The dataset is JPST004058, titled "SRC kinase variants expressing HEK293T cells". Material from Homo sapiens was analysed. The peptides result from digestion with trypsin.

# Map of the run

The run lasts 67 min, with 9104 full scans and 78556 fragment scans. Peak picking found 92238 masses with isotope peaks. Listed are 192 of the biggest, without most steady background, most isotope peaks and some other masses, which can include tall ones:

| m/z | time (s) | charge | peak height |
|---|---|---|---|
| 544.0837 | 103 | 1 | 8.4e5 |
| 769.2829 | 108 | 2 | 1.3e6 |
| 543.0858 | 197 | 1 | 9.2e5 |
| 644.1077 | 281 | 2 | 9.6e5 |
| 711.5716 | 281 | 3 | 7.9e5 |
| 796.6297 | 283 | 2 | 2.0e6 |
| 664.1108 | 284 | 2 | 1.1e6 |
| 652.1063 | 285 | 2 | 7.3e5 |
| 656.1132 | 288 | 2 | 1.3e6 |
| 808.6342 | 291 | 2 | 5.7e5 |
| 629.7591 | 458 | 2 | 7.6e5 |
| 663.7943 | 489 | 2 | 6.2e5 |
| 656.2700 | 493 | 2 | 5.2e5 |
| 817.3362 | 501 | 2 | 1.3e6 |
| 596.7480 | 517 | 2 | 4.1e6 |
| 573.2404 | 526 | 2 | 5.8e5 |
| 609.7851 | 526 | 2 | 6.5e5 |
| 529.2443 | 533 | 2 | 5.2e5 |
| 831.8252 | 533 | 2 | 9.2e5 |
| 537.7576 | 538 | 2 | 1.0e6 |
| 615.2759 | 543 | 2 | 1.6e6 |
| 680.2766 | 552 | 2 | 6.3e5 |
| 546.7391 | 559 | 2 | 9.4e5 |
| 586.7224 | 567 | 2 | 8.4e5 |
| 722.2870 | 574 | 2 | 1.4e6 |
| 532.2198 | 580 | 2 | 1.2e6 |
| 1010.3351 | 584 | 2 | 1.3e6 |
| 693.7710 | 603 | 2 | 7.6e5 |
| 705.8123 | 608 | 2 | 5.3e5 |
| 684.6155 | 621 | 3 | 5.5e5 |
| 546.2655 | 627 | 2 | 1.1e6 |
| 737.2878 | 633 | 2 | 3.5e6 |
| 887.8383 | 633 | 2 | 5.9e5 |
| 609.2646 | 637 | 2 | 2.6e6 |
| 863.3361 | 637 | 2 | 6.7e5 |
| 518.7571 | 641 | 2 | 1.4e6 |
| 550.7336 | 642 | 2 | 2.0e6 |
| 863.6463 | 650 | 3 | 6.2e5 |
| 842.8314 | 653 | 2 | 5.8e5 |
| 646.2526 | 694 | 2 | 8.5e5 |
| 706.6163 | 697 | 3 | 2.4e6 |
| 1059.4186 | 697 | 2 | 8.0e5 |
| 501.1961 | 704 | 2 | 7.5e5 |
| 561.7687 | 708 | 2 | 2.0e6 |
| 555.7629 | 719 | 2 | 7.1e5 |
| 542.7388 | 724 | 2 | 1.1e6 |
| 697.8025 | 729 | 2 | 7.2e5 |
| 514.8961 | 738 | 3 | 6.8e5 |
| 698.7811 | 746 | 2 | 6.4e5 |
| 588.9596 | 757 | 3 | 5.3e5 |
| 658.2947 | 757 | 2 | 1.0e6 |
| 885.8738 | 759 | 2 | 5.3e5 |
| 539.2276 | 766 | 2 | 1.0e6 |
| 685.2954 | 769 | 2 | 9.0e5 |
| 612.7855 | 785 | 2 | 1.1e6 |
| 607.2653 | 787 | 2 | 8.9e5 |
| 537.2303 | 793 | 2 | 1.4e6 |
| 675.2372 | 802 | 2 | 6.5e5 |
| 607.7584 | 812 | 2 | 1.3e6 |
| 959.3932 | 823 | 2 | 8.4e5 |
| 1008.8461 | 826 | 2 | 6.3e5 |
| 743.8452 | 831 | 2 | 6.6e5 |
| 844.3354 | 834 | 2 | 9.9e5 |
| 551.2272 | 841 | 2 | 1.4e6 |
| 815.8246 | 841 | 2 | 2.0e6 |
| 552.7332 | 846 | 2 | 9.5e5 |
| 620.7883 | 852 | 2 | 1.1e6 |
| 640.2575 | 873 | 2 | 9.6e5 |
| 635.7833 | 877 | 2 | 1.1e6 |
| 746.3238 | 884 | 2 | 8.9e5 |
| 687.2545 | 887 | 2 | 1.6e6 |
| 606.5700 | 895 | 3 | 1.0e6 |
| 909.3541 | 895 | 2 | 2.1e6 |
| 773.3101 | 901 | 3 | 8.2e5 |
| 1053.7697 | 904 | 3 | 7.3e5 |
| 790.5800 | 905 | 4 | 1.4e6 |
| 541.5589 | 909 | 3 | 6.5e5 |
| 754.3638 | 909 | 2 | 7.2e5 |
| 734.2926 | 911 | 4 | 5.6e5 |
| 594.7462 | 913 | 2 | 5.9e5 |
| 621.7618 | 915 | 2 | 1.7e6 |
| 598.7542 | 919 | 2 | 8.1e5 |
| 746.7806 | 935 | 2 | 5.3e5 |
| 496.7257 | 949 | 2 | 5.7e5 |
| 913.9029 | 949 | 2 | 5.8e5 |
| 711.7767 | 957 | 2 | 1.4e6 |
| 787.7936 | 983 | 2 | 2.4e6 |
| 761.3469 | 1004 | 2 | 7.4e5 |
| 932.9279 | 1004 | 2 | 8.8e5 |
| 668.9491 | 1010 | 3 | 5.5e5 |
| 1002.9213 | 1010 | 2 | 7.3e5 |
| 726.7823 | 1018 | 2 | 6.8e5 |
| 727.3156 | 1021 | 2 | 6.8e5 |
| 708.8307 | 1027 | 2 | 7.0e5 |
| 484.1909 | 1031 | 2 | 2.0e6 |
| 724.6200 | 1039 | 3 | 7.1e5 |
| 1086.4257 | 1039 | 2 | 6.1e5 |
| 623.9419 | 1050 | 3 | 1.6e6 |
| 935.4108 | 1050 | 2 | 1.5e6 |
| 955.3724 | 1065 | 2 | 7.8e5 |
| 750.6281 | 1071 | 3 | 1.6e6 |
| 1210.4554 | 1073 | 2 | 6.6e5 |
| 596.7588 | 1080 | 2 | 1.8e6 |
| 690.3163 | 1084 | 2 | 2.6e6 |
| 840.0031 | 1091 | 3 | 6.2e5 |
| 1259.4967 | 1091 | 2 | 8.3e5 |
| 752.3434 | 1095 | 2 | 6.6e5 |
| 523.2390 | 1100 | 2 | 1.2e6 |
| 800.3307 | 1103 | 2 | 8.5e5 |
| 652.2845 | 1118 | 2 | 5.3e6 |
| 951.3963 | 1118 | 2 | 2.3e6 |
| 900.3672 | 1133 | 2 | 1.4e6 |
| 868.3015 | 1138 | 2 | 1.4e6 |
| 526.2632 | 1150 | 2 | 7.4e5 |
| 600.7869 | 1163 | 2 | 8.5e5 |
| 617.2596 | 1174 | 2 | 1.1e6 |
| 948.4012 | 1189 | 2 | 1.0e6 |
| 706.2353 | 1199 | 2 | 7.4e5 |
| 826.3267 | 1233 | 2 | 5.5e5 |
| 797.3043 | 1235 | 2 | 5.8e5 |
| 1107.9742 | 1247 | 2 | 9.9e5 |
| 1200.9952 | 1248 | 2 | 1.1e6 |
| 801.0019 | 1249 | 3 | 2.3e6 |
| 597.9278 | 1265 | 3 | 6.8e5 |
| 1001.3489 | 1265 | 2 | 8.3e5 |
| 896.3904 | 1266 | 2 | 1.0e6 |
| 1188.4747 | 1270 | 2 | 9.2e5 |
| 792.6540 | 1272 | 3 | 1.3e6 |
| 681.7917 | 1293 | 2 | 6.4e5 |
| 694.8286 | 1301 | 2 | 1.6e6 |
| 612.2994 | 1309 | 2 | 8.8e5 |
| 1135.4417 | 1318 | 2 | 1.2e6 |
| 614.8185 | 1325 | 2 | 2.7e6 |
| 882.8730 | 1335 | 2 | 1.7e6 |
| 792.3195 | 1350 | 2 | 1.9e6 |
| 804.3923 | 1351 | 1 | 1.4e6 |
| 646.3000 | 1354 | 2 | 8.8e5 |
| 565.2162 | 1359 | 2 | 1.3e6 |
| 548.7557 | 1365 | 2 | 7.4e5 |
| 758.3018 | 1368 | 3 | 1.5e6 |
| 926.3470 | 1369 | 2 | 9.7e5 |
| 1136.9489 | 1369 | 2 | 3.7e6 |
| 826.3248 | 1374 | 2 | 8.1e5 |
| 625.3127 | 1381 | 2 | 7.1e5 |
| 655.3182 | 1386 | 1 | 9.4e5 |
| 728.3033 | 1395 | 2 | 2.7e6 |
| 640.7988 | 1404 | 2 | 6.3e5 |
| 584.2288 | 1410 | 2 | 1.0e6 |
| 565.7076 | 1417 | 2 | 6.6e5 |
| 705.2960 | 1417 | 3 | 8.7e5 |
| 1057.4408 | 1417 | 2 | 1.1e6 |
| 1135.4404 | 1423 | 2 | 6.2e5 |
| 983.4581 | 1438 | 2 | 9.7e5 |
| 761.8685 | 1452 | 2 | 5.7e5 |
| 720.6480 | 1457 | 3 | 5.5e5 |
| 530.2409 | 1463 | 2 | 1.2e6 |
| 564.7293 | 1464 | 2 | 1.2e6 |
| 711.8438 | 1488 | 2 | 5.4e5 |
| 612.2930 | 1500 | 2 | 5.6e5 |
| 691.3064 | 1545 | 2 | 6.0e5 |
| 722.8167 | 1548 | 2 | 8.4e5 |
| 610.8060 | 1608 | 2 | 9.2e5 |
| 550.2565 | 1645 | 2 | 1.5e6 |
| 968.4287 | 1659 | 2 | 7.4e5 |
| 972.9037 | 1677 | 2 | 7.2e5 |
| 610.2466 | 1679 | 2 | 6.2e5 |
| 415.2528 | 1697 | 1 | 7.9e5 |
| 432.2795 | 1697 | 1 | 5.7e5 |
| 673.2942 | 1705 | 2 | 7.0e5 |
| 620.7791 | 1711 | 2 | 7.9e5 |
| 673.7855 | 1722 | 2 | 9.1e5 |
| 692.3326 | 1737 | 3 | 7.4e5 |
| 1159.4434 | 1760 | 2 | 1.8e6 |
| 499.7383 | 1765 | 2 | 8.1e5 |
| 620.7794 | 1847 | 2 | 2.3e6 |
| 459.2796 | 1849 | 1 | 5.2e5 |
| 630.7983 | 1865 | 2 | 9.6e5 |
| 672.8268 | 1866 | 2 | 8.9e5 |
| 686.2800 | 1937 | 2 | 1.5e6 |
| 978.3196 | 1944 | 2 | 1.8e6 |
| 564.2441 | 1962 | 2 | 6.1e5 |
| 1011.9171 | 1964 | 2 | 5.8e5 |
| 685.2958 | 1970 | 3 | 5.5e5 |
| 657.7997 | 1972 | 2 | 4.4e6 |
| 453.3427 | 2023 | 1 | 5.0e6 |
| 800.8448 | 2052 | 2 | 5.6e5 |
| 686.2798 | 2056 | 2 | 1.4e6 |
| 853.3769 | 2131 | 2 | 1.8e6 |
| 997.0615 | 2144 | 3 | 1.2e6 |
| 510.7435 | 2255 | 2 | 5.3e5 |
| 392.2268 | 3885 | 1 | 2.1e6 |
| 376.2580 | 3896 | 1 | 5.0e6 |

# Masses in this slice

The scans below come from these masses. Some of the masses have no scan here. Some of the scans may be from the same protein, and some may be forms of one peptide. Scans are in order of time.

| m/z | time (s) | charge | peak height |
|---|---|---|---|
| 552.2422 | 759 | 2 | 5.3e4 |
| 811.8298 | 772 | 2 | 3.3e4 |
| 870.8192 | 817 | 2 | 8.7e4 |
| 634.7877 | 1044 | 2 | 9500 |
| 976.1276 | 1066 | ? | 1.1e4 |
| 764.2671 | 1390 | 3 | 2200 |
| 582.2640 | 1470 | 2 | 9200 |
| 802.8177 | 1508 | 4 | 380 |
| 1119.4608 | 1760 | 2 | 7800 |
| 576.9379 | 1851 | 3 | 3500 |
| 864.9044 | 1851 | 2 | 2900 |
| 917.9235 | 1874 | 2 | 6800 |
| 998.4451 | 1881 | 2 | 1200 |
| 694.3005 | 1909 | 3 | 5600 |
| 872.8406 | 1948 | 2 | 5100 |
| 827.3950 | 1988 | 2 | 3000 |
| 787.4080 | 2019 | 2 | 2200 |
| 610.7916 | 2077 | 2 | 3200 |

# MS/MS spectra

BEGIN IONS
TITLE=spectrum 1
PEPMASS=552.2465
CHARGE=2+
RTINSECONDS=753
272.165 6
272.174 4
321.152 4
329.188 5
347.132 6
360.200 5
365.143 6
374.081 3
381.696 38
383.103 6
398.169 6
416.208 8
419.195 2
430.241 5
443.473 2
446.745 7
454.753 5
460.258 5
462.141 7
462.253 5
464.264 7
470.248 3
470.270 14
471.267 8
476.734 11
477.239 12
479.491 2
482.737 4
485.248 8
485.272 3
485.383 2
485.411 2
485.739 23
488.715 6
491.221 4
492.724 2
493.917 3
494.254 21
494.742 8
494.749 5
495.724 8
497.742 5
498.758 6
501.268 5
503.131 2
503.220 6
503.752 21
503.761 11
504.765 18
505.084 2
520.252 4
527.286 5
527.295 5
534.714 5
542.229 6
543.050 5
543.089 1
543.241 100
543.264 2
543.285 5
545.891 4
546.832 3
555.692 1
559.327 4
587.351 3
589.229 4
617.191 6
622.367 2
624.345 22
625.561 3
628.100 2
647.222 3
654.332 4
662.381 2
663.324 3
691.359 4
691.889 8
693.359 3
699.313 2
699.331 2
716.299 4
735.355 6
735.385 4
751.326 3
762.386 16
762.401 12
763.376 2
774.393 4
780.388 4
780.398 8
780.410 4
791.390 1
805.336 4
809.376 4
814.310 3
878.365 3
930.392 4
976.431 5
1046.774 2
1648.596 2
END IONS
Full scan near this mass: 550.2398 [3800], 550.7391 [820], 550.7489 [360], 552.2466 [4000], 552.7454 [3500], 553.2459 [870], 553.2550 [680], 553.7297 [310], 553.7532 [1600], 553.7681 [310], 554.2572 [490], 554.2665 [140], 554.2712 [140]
Call: QPSS[Phospho]PGPTPR (0.80); QPS[Phospho]SPGPTPR (0.15)
The peaks do not settle the modification site.
Source protein: Alpha-1-syntrophin (SNTA1, Q13424)
Marked peaks (first sequence): y2 at 272.174, b4-H2O at 462.141, y4 at 470.270, y5 at 527.295, p-H2O 2+ at 543.241, b6-NH3 at 617.191, y6 at 624.345, y7-H3PO4 at 693.359, y8-H3PO4 at 780.398, b8-H2O at 814.310, y8 at 878.365

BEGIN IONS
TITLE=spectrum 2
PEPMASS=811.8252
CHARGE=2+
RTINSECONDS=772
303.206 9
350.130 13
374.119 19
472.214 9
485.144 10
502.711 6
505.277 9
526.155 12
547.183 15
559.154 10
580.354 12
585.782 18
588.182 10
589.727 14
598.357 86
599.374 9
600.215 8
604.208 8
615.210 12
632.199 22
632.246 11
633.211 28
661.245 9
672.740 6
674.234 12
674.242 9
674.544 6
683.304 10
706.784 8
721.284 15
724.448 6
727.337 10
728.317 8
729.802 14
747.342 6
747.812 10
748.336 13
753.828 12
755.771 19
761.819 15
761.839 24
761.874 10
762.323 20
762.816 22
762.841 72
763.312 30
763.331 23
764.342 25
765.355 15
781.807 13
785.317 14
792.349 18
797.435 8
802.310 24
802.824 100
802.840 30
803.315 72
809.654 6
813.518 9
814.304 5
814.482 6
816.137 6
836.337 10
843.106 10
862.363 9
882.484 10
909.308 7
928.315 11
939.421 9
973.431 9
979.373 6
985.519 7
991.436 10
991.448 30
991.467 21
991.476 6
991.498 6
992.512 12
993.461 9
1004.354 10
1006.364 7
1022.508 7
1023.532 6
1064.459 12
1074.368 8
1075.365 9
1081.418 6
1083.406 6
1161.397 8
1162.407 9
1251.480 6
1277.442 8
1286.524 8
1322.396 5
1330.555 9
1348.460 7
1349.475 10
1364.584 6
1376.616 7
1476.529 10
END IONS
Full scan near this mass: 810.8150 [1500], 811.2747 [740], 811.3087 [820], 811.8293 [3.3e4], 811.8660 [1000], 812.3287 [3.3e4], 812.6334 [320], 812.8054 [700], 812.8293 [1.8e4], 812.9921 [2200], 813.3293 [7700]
Call: EEDEEPES[Phospho]PPEKK (0.99)
Source protein: Nuclear ubiquitous casein and cyclin-dependent kinase substrate 1 (NUCKS1, Q9H1E3)
Marked peaks: b3 at 374.119, b4-H2O at 485.144, y5-H2O at 580.354, y5 at 598.357, a5 at 604.208, b5 at 632.199, y6-H2O at 747.342, y6-NH3 at 748.336, p-H3PO4 2+ at 762.841, y6 at 765.355, p-H2O 2+ at 802.824, p-NH3 2+ at 803.315, y8-H2O at 973.431, y8 at 991.448, y9-H3PO4 at 1022.508, b11 at 1348.460, y11 at 1364.584, b12 at 1476.529

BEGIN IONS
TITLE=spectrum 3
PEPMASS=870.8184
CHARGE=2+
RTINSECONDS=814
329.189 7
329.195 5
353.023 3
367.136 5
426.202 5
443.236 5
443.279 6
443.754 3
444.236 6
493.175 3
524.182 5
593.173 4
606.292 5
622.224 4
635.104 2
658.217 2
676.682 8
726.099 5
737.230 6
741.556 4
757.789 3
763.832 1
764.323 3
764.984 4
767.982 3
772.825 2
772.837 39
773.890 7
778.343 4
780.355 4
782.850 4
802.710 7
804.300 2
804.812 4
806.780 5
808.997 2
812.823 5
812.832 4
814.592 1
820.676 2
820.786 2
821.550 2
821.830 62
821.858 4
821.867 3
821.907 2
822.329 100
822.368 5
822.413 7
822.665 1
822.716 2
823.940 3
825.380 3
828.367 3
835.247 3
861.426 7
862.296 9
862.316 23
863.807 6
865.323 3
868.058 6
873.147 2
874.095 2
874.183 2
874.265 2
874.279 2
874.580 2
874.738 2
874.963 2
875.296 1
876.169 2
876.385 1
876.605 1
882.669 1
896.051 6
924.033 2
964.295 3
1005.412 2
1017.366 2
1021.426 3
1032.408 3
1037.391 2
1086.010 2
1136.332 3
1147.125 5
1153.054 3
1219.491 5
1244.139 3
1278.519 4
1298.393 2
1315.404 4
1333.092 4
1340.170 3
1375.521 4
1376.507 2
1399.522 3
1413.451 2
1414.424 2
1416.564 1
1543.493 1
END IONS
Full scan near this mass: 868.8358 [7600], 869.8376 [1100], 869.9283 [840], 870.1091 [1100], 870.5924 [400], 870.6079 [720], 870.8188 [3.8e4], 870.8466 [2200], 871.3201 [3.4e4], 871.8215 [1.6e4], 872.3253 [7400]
Call: KAS[Phospho]GS[Phospho]ENEGDYNPGR (0.99)
Source protein: DNA topoisomerase 2-beta (TOP2B, Q02880)
Marked peaks: y3 at 329.195, b3 at 367.136, y4-NH3 at 426.202, y4 at 443.236, b5-H3PO4 at 493.175, y5 at 606.292, b6-H3PO4 at 622.224, y14-H3PO4 2+ at 757.789, y7 at 778.343, y14 2+ at 806.780, p-H3PO4 2+ at 821.830, p-NH3 2+ at 862.296, b8-H3PO4 at 865.323, y9 at 1021.426, y11-H3PO4 at 1219.491, b11 at 1298.393

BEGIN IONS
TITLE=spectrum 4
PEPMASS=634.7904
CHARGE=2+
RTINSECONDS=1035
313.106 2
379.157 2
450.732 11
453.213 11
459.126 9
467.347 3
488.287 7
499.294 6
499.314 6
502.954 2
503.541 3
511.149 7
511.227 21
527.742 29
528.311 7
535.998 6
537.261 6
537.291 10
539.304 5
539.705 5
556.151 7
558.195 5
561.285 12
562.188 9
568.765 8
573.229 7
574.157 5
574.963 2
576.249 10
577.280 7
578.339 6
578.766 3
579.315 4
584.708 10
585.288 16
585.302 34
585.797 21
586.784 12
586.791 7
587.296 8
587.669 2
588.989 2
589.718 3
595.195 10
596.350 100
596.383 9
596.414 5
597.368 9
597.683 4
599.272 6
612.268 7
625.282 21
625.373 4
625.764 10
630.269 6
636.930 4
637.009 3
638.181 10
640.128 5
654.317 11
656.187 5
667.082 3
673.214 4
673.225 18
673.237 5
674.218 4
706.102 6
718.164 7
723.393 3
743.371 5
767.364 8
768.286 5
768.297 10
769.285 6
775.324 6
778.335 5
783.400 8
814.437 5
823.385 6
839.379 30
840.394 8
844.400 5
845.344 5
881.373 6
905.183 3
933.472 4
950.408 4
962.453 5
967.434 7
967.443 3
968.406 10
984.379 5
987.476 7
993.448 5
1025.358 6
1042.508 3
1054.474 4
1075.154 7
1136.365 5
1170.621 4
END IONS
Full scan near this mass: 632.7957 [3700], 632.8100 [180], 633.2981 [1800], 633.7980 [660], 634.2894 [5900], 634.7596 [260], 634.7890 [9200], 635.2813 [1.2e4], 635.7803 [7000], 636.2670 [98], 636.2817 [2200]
Call: VDSQY[Phospho]PPVQR (0.99)
Source protein: Nuclear pore complex protein Nup153 (NUP153, P49790)
Marked peaks: internal SQY[Phospho] at 459.126, y4 at 499.294, y8 2+ at 527.742, internal DSQY[Phospho] at 574.157, y9-H2O 2+ at 576.249, y5-NH3 at 579.315, p-H3PO4 2+ at 585.797, y5 at 596.350, b5-NH3 at 656.187, b5 at 673.225, y6 at 839.379, y7-NH3 at 950.408, y7 at 967.443, y8 at 1054.474

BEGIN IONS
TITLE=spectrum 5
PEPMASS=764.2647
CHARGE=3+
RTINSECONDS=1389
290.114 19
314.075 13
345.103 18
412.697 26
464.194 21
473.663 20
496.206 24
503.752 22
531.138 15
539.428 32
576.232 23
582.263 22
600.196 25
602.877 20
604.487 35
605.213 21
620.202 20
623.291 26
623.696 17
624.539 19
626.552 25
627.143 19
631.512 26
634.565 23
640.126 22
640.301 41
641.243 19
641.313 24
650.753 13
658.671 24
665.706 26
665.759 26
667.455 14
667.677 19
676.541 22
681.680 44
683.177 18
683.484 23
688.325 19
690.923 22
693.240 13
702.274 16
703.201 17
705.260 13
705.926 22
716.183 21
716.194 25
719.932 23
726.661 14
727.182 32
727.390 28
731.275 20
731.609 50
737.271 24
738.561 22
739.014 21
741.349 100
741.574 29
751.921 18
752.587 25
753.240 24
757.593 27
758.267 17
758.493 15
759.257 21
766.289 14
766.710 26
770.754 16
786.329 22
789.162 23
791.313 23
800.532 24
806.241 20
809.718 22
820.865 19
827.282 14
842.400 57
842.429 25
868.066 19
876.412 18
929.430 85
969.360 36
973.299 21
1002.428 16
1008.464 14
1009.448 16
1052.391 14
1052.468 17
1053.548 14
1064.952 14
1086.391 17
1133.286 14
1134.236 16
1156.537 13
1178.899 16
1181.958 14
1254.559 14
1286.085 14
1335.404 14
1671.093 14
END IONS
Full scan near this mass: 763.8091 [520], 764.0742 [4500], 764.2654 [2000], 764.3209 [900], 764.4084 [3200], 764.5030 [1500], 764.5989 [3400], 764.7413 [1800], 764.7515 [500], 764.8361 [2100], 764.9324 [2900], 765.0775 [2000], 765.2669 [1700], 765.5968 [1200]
Call: unknown

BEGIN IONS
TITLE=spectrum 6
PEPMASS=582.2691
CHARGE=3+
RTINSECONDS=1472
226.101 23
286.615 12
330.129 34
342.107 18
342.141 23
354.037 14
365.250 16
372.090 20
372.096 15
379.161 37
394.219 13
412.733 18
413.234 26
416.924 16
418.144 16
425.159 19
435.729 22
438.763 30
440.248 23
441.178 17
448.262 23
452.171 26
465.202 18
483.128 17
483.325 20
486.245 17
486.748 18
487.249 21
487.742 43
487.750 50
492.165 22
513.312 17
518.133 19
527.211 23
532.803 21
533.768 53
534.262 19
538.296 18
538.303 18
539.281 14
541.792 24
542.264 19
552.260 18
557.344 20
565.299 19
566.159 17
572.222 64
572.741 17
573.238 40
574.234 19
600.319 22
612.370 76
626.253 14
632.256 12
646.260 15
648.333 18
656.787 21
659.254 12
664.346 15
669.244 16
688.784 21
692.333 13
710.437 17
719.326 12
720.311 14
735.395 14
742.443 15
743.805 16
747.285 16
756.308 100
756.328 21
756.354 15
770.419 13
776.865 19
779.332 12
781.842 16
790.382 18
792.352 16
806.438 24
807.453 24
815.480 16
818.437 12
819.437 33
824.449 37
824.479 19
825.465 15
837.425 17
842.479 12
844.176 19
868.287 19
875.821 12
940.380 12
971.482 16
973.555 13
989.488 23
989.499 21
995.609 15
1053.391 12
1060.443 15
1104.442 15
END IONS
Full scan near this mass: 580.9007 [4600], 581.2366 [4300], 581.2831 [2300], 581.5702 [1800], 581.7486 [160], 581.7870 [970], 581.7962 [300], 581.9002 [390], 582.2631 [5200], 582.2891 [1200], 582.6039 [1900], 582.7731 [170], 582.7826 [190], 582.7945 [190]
Call: KLQLEETM[Oxidation]PSPY[Phospho]GR (0.90)
Source protein: DNA topoisomerase 2-beta (TOP2B, Q02880)
Marked peaks: y4 2+ at 286.615, y5 2+ at 330.129, b7-H2O 2+ at 412.733, y7 2+ at 452.171, b4 at 483.325, b8-H2O 2+ at 486.245, b8-H2O 2+ isotope at 486.748, b8-H2O 2+ 2nd isotope at 487.249, y4 at 572.222, b5 at 612.370, y5 at 659.254, y12-NH3 2+ at 743.805, y6 at 756.308, b7-H2O at 824.449, b8-H2O at 971.482, b8 at 989.499

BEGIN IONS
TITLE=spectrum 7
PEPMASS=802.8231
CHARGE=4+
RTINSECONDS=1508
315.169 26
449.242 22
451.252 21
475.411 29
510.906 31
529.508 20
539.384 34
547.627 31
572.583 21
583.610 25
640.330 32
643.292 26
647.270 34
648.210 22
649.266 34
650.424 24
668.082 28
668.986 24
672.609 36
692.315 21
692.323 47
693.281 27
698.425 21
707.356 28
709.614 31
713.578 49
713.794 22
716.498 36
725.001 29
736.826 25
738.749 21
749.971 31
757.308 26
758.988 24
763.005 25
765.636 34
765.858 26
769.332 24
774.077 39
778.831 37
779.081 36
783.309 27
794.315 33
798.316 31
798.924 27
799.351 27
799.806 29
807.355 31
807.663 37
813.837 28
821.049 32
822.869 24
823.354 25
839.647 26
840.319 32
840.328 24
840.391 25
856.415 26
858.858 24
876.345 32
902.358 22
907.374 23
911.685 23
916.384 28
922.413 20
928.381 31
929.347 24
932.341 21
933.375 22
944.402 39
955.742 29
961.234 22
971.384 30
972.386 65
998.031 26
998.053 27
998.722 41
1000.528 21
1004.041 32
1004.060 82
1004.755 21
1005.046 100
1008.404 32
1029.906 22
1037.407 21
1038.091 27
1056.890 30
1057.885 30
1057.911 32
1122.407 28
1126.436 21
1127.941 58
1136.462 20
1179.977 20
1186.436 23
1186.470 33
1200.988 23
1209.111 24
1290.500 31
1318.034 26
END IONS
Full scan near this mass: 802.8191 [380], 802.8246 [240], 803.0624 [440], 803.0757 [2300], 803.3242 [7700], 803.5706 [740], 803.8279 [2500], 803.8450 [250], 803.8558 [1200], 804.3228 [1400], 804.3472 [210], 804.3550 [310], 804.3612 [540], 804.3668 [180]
Call: VVDYSQFQES[Phospho]DDADEDY[Phospho]GRDSGPPTKK (0.40); VVDYSQFQESDDADEDY[Phospho]GRDS[Phospho]GPPTKK (0.15); VVDYSQFQESDDADEDY[Phospho]GRDSGPPT[Phospho]KK (0.10); VVDYSQFQESDDADEDYGRDS[Phospho]GPPT[Phospho]KK (0.05)
The peaks do not settle the modification site.
Source protein: Nuclear ubiquitous casein and cyclin-dependent kinase substrate 1 (NUCKS1, Q9H1E3), if the peptide is right
Marked peaks (first sequence): y15 3+ at 572.583, y11 2+ at 643.292, y17 3+ at 649.266, b6 at 692.323, p-H2O 4+ at 798.316, y14-H2O 2+ at 813.837, y21 3+ at 839.647, y16-NH3 2+ at 907.374, y25 3+ at 1004.041, y18 2+ at 1056.890, y20-H3PO4 2+ at 1136.462

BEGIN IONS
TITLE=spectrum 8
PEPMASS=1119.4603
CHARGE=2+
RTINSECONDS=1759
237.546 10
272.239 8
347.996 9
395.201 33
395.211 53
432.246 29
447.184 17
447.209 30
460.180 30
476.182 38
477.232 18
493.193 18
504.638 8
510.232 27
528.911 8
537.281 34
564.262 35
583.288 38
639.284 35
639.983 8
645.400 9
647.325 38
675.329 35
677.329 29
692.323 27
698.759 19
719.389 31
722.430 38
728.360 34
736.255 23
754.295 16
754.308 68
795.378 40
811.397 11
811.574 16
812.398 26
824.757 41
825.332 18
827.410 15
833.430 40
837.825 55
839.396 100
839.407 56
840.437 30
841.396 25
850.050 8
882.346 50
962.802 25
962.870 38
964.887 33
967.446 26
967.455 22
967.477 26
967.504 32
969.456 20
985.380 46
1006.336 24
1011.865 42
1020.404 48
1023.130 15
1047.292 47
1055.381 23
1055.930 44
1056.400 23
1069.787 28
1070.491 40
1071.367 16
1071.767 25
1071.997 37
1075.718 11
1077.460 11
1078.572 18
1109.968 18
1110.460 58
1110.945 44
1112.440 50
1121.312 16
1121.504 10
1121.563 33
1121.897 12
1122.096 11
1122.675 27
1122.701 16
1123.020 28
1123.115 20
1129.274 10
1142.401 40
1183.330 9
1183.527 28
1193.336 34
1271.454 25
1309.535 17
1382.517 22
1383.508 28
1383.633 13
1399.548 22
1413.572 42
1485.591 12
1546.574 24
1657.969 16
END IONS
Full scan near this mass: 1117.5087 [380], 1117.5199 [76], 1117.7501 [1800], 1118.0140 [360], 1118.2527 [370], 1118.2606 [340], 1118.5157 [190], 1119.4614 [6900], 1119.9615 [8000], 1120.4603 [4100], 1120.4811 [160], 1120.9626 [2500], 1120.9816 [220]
Call: VVDYSQFQESDDADEDYGR (0.99)
Source protein: Nuclear ubiquitous casein and cyclin-dependent kinase substrate 1 (NUCKS1, Q9H1E3)
Marked peaks: y3 at 395.201, b4 at 477.232, y4-NH3 at 493.193, y4 at 510.232, b5 at 564.262, y5 at 639.284, b6 at 692.323, y6 at 754.295, a7 at 811.397, y7 at 825.332, y14 2+ at 837.825, b7 at 839.396, y16 2+ at 962.870, b8 at 967.455, y17-NH3 2+ at 1011.865, y17 2+ at 1020.404, y9 at 1055.381, p-H2O 2+ at 1110.460, p-NH3 2+ at 1110.945, y10 at 1142.401, b10 at 1183.527, y11 at 1271.454, y12-NH3 at 1382.517, y12-NH3 isotope at 1383.508, y12 at 1399.548, b12 at 1413.572, y13 at 1546.574

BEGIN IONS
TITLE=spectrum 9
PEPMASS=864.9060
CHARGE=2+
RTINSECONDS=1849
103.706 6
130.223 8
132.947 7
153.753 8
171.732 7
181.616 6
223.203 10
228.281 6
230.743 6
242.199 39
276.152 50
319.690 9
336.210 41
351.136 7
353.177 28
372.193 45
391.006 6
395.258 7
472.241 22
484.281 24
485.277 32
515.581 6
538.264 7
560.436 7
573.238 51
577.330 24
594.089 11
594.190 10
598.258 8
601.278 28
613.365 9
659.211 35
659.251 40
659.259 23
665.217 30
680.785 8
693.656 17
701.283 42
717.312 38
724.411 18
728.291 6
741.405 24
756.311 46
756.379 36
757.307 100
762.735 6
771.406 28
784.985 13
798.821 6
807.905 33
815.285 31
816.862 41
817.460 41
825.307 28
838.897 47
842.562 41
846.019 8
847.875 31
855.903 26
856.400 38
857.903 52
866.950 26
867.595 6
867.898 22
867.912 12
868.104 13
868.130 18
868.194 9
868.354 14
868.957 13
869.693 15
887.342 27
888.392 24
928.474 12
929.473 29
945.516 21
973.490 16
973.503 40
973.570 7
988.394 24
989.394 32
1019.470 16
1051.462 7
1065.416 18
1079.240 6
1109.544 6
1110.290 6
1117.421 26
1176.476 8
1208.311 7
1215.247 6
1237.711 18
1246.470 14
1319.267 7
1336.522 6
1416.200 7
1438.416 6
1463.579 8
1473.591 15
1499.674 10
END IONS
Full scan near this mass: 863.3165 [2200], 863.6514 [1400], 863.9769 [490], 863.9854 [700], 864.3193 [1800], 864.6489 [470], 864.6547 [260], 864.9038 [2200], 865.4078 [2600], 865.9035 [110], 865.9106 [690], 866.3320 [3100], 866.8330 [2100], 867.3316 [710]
Against scan 6, the neutral mass is about 15.99 Da lighter. Recurring here: that scan's y5 and y6. Moved by the same mass: scan 6's b8 to 973.503.
Call: KLQLEETMPSPY[Phospho]GR (0.90)
Source protein: DNA topoisomerase 2-beta (TOP2B, Q02880)
Marked peaks: y5 at 659.251, b6 at 741.405, y6 at 756.311, p-H2O 2+ at 855.903, p-NH3 2+ at 856.400, y7 at 887.342, b8 at 973.503, y8 at 988.394, y9 at 1117.421, y10 at 1246.470

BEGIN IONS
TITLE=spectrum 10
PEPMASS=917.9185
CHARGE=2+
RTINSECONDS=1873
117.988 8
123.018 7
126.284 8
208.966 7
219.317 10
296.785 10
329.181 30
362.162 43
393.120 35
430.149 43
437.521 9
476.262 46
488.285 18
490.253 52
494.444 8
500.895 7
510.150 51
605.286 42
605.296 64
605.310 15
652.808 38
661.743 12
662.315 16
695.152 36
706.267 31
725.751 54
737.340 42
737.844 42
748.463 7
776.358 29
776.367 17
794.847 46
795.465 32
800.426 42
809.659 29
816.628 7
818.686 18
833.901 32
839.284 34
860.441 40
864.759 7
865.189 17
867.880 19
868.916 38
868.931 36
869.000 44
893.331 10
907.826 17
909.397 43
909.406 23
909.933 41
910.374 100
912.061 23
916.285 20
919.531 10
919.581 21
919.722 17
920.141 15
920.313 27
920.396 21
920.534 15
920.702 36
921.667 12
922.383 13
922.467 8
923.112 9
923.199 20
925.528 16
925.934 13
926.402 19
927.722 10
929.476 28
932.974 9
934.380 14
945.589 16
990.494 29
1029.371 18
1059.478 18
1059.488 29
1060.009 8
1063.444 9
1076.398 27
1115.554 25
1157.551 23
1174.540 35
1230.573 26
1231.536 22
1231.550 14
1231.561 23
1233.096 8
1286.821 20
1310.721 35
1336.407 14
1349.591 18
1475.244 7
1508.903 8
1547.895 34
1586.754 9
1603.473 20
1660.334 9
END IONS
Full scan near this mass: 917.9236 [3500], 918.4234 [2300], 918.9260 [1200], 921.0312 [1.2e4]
Call: VFDKDGNGY[Phospho]ISAAELR (0.90)
Source protein: Calmodulin-1 (CALM1, P0DP23)
Marked peaks: y4 at 488.285, b5 at 605.296, b6 at 662.315, y13 2+ at 737.340, y13 2+ isotope at 737.844, b7 at 776.358, y14 2+ at 794.847, p-H3PO4 2+ at 868.931, p-NH3 2+ at 909.406, y9 at 1059.488, b9 at 1076.398, y11 at 1230.573

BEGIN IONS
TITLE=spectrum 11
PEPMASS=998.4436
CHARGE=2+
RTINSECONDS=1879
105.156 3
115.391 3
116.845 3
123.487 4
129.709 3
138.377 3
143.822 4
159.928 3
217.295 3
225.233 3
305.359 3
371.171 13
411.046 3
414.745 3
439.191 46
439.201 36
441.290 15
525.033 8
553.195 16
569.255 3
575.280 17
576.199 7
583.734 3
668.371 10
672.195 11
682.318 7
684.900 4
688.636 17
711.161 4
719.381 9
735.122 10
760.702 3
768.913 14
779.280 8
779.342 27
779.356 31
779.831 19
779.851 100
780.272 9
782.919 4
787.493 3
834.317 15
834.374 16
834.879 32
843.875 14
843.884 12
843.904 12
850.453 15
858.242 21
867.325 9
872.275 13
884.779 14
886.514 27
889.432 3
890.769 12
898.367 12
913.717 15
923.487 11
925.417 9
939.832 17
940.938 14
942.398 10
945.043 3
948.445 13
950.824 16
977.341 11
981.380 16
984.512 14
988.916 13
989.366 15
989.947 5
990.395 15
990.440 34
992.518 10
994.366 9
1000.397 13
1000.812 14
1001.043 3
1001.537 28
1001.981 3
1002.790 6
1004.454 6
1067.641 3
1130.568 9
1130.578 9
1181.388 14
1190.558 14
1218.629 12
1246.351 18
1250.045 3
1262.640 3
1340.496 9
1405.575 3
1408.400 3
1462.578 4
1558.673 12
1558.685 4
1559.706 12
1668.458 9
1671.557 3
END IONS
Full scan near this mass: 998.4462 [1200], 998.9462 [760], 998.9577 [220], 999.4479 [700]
Call: FYQPY[Phospho]SEDTQQQIIR (0.90)
Source protein: AP-3 complex subunit sigma-1 (AP3S1, Q92572)
Marked peaks: b3 at 439.201, b5 at 779.280, y12 2+ at 779.356, y13-H2O 2+ at 834.374, y13-NH3 2+ at 834.879, y7 at 886.514, b7-H2O at 977.341, y8-NH3 at 984.512, p-NH3 2+ at 989.947, y8 at 1001.537, y9 at 1130.578

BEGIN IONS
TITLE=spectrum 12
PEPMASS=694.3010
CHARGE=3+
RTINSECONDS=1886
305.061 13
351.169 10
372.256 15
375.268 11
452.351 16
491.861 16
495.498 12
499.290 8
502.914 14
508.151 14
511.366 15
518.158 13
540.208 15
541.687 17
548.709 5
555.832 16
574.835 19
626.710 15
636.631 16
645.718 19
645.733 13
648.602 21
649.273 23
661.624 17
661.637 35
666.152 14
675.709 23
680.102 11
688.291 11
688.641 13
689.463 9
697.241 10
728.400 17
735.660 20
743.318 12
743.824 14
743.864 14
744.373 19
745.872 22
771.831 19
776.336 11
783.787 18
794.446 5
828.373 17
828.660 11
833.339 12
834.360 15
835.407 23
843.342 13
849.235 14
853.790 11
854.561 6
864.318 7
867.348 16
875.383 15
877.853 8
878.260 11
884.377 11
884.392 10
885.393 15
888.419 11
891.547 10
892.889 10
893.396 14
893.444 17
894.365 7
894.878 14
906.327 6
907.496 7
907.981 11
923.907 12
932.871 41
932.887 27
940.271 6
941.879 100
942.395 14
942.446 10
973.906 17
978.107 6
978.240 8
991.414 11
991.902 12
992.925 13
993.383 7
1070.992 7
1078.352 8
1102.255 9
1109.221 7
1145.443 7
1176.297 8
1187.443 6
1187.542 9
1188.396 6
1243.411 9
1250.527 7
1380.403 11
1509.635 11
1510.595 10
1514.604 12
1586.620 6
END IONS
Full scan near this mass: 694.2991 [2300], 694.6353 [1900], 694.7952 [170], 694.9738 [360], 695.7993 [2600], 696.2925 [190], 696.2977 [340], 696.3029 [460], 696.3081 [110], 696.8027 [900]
Call: VVEAVNS[Phospho]DSDS[Phospho]EFGIPKK (0.45); VVEAVNS[Phospho]DS[Phospho]DSEFGIPKK (0.35); VVEAVNSDS[Phospho]DS[Phospho]EFGIPKK (0.10)
The peaks do not settle the modification site.
Source protein: DNA topoisomerase 2-beta (TOP2B, Q02880)
Marked peaks (first sequence): y3 at 372.256, p-H3PO4 3+ at 661.637, p-H2O 3+ at 688.291, y13-H3PO4 2+ at 743.318, y13-H3PO4 2+ isotope at 743.824, y13-NH3 2+ at 783.787, y15-H3PO4 2+ at 828.373, y14-NH3 2+ at 833.339, y16-H3PO4 2+ at 892.889, y16-H3PO4 2+ isotope at 893.396, b8 at 894.365, y16-H2O 2+ at 932.871, y16 2+ at 941.879, y17 2+ at 991.414, y10 at 1187.542

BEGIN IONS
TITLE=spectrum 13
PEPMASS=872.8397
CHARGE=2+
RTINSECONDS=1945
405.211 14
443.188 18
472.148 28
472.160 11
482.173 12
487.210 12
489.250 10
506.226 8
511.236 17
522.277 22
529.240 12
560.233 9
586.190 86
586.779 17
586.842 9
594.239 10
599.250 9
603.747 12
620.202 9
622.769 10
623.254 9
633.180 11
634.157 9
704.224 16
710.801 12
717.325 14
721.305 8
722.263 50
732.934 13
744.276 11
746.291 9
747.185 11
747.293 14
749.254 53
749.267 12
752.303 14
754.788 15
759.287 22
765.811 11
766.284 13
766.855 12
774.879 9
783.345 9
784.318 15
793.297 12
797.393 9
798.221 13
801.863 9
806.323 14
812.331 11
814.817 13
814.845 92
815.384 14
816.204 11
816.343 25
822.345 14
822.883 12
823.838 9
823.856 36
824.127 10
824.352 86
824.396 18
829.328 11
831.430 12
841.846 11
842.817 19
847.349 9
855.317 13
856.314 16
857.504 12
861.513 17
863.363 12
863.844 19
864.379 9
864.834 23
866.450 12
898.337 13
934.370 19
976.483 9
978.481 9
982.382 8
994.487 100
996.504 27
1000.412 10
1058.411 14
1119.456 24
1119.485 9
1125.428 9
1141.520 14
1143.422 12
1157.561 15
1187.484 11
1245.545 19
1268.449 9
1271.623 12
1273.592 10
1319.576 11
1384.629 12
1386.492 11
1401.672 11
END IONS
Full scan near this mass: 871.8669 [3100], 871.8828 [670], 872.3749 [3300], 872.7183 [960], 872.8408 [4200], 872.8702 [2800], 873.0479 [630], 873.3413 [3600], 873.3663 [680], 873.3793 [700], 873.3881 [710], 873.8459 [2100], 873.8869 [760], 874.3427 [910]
Call: VQMTS[Phospho]PSSTGS[Phospho]PMFK (0.80); VQMT[Phospho]SPSSTGS[Phospho]PMFK (0.05)
The peaks do not settle the modification site.
Source protein: Nuclear pore complex protein Nup153 (NUP153, P49790)
Marked peaks (first sequence): b4-NH3 at 443.188, y4 at 522.277, b5-H3PO4 at 529.240, y11-H3PO4 2+ at 594.239, y6 at 746.291, y13 2+ at 759.287, b7-H2O at 793.297, p-H3PO4 2+ at 823.856, y7-H2O at 829.328, y7 at 847.349, p-H2O 2+ at 863.844, b8 at 898.337, y8 at 934.370, b11-H3PO4 at 1125.428, y11-H3PO4 at 1187.484, y11-NH3 at 1268.449, y12 at 1386.492

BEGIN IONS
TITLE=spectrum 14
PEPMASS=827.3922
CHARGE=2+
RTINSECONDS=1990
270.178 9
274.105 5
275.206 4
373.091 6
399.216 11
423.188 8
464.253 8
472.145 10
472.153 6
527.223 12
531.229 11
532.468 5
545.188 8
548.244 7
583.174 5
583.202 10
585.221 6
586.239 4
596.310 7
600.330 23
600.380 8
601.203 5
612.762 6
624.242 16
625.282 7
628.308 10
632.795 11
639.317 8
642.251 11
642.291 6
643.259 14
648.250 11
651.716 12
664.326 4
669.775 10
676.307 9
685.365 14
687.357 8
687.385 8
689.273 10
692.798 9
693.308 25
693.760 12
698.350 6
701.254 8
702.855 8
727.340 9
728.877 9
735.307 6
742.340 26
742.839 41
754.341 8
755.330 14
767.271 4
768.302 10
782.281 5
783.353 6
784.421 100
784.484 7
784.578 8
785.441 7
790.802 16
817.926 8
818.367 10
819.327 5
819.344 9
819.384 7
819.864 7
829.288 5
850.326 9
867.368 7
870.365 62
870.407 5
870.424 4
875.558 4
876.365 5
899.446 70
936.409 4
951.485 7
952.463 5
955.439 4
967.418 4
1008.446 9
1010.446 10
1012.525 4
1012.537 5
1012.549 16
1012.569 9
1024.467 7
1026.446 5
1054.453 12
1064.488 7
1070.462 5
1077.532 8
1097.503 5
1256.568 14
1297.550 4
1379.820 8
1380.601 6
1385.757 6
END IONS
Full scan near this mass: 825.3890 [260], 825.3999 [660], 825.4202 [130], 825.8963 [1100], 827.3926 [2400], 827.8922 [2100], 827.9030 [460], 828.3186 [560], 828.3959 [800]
Call: VAVEY[Phospho]LDPSPEVQK (0.99)
Source protein: Mitotic checkpoint protein BUB3 (BUB3, O43684)
Marked peaks: b3 at 270.178, internal VEY[Phospho] at 472.145, y5 at 600.330, b5-H2O at 624.242, b5 at 642.251, y6 at 687.357, y11 2+ at 692.798, a6 at 727.340, y12 2+ at 742.340, y12 2+ isotope at 742.839, b6 at 755.330, y7 at 784.421, b7 at 870.365, y8 at 899.446, b8 at 967.418, y9 at 1012.525, a9 at 1026.446, b9 at 1054.453

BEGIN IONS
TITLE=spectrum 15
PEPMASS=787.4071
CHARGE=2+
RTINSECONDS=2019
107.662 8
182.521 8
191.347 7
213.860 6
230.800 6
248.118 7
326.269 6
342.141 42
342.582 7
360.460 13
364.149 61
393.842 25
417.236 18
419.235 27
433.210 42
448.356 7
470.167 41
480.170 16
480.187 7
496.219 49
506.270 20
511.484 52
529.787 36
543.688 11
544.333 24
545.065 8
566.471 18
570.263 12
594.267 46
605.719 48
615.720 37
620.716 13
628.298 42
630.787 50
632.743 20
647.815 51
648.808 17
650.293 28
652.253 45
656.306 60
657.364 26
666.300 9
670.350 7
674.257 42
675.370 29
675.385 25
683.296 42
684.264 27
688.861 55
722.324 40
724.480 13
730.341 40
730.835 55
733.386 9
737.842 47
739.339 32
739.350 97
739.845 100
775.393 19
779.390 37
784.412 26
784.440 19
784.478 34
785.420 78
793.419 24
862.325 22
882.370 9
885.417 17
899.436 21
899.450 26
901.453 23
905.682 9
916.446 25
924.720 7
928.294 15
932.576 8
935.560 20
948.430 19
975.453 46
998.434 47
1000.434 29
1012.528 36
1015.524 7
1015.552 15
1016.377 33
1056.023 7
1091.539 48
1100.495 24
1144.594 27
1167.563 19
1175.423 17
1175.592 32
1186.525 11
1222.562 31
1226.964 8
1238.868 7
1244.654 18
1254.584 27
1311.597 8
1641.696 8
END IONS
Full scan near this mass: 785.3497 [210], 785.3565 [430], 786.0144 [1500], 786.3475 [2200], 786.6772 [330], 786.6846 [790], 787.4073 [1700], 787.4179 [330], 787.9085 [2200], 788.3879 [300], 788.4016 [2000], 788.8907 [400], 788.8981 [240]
Compared with scan 14, the neutral mass is about 79.97 Da lighter. The peaks in common include that scan's y7, y8 and y9. Moved by the same mass: that scan's b6 to 675.370.
Call: VAVEYLDPSPEVQK (0.90)
Source protein: Mitotic checkpoint protein BUB3 (BUB3, O43684)
Marked peaks: b6-H2O at 657.364, b6 at 675.370, y7 at 784.412, y8 at 899.450, y9 at 1012.528, y10 at 1175.592

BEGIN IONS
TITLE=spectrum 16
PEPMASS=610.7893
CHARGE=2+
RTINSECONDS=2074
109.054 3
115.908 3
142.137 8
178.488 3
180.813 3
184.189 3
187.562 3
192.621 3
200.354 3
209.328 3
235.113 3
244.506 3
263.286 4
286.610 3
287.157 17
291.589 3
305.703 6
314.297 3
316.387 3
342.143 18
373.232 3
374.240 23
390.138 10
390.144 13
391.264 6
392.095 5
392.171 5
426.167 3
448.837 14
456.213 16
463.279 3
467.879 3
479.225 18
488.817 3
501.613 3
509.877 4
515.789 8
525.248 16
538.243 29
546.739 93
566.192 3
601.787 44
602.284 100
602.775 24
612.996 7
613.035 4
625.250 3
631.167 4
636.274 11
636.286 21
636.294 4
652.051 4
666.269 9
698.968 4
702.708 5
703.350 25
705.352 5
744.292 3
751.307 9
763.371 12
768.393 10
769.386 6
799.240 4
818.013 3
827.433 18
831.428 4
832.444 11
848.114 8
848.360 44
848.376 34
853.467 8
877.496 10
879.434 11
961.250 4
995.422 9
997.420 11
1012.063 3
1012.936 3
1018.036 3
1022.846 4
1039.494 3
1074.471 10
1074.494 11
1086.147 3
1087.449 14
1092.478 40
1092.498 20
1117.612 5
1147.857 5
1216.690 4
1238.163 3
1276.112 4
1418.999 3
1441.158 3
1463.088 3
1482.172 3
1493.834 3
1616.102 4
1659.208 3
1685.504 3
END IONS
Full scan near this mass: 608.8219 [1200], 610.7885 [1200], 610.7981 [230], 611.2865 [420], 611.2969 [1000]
Call: KPFPDFVY[Phospho]K (0.99)
Source protein: Dihydropyrimidinase-related protein 2 (DPYSL2, Q16555)
Marked peaks: y2 at 390.144, y8 2+ at 546.739, p-H2O 2+ at 601.787, p-NH3 2+ at 602.284, y4 at 636.274, y5 at 751.307, b7 at 831.428, y6 at 848.360, y7 at 995.422, b8 at 1074.471, y8 at 1092.478

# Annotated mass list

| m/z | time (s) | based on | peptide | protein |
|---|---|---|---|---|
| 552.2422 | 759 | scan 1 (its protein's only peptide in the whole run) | QPSS[Phospho]PGPTPR (site uncertain) | SNTA1 (rests on one peptide) |
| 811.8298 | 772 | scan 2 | EEDEEPES[Phospho]PPEKK | NUCKS1 |
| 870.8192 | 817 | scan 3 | KAS[Phospho]GS[Phospho]ENEGDYNPGR | TOP2B |
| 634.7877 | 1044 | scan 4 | VDSQY[Phospho]PPVQR | NUP153 |
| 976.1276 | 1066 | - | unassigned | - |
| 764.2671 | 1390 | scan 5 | unassigned | - |
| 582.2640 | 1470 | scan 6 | KLQLEETM[Oxidation]PSPY[Phospho]GR | TOP2B |
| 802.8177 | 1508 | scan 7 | VVDYSQFQES[Phospho]DDADEDY[Phospho]GRDSGPPTKK (only a guess) | NUCKS1, if the peptide is right |
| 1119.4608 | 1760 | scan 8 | VVDYSQFQESDDADEDYGR | NUCKS1 |
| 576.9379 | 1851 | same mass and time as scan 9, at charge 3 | KLQLEETMPSPY[Phospho]GR | TOP2B |
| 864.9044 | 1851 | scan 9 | KLQLEETMPSPY[Phospho]GR | TOP2B |
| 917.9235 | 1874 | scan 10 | VFDKDGNGY[Phospho]ISAAELR | CALM1 |
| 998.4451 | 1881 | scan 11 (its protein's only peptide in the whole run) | FYQPY[Phospho]SEDTQQQIIR | AP3S1 (rests on one peptide) |
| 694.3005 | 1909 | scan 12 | VVEAVNS[Phospho]DSDS[Phospho]EFGIPKK (site uncertain) | TOP2B |
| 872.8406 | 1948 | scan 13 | VQMTS[Phospho]PSSTGS[Phospho]PMFK (site uncertain) | NUP153 |
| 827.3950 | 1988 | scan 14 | VAVEY[Phospho]LDPSPEVQK | BUB3 |
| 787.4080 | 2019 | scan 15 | VAVEYLDPSPEVQK | BUB3 |
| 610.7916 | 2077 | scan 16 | KPFPDFVY[Phospho]K | DPYSL2 |

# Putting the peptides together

- Scans 2 and 8: 2 peptides of Nuclear ubiquitous casein and cyclin-dependent kinase substrate 1 (NUCKS1, Q9H1E3). These scans cover residues 10-28 and 207-219 of its 243 residues. Scan 7 may belong here too.
- Scans 3, 6, 9 and 12: 3 peptides of DNA topoisomerase 2-beta (TOP2B, Q02880). These scans cover residues 1227-1240, 1516-1533 and 1548-1562 of its 1626 residues.
- Scans 4 and 13: 2 peptides of Nuclear pore complex protein Nup153 (NUP153, P49790). These scans cover residues 357-366 and 512-526 of its 1475 residues.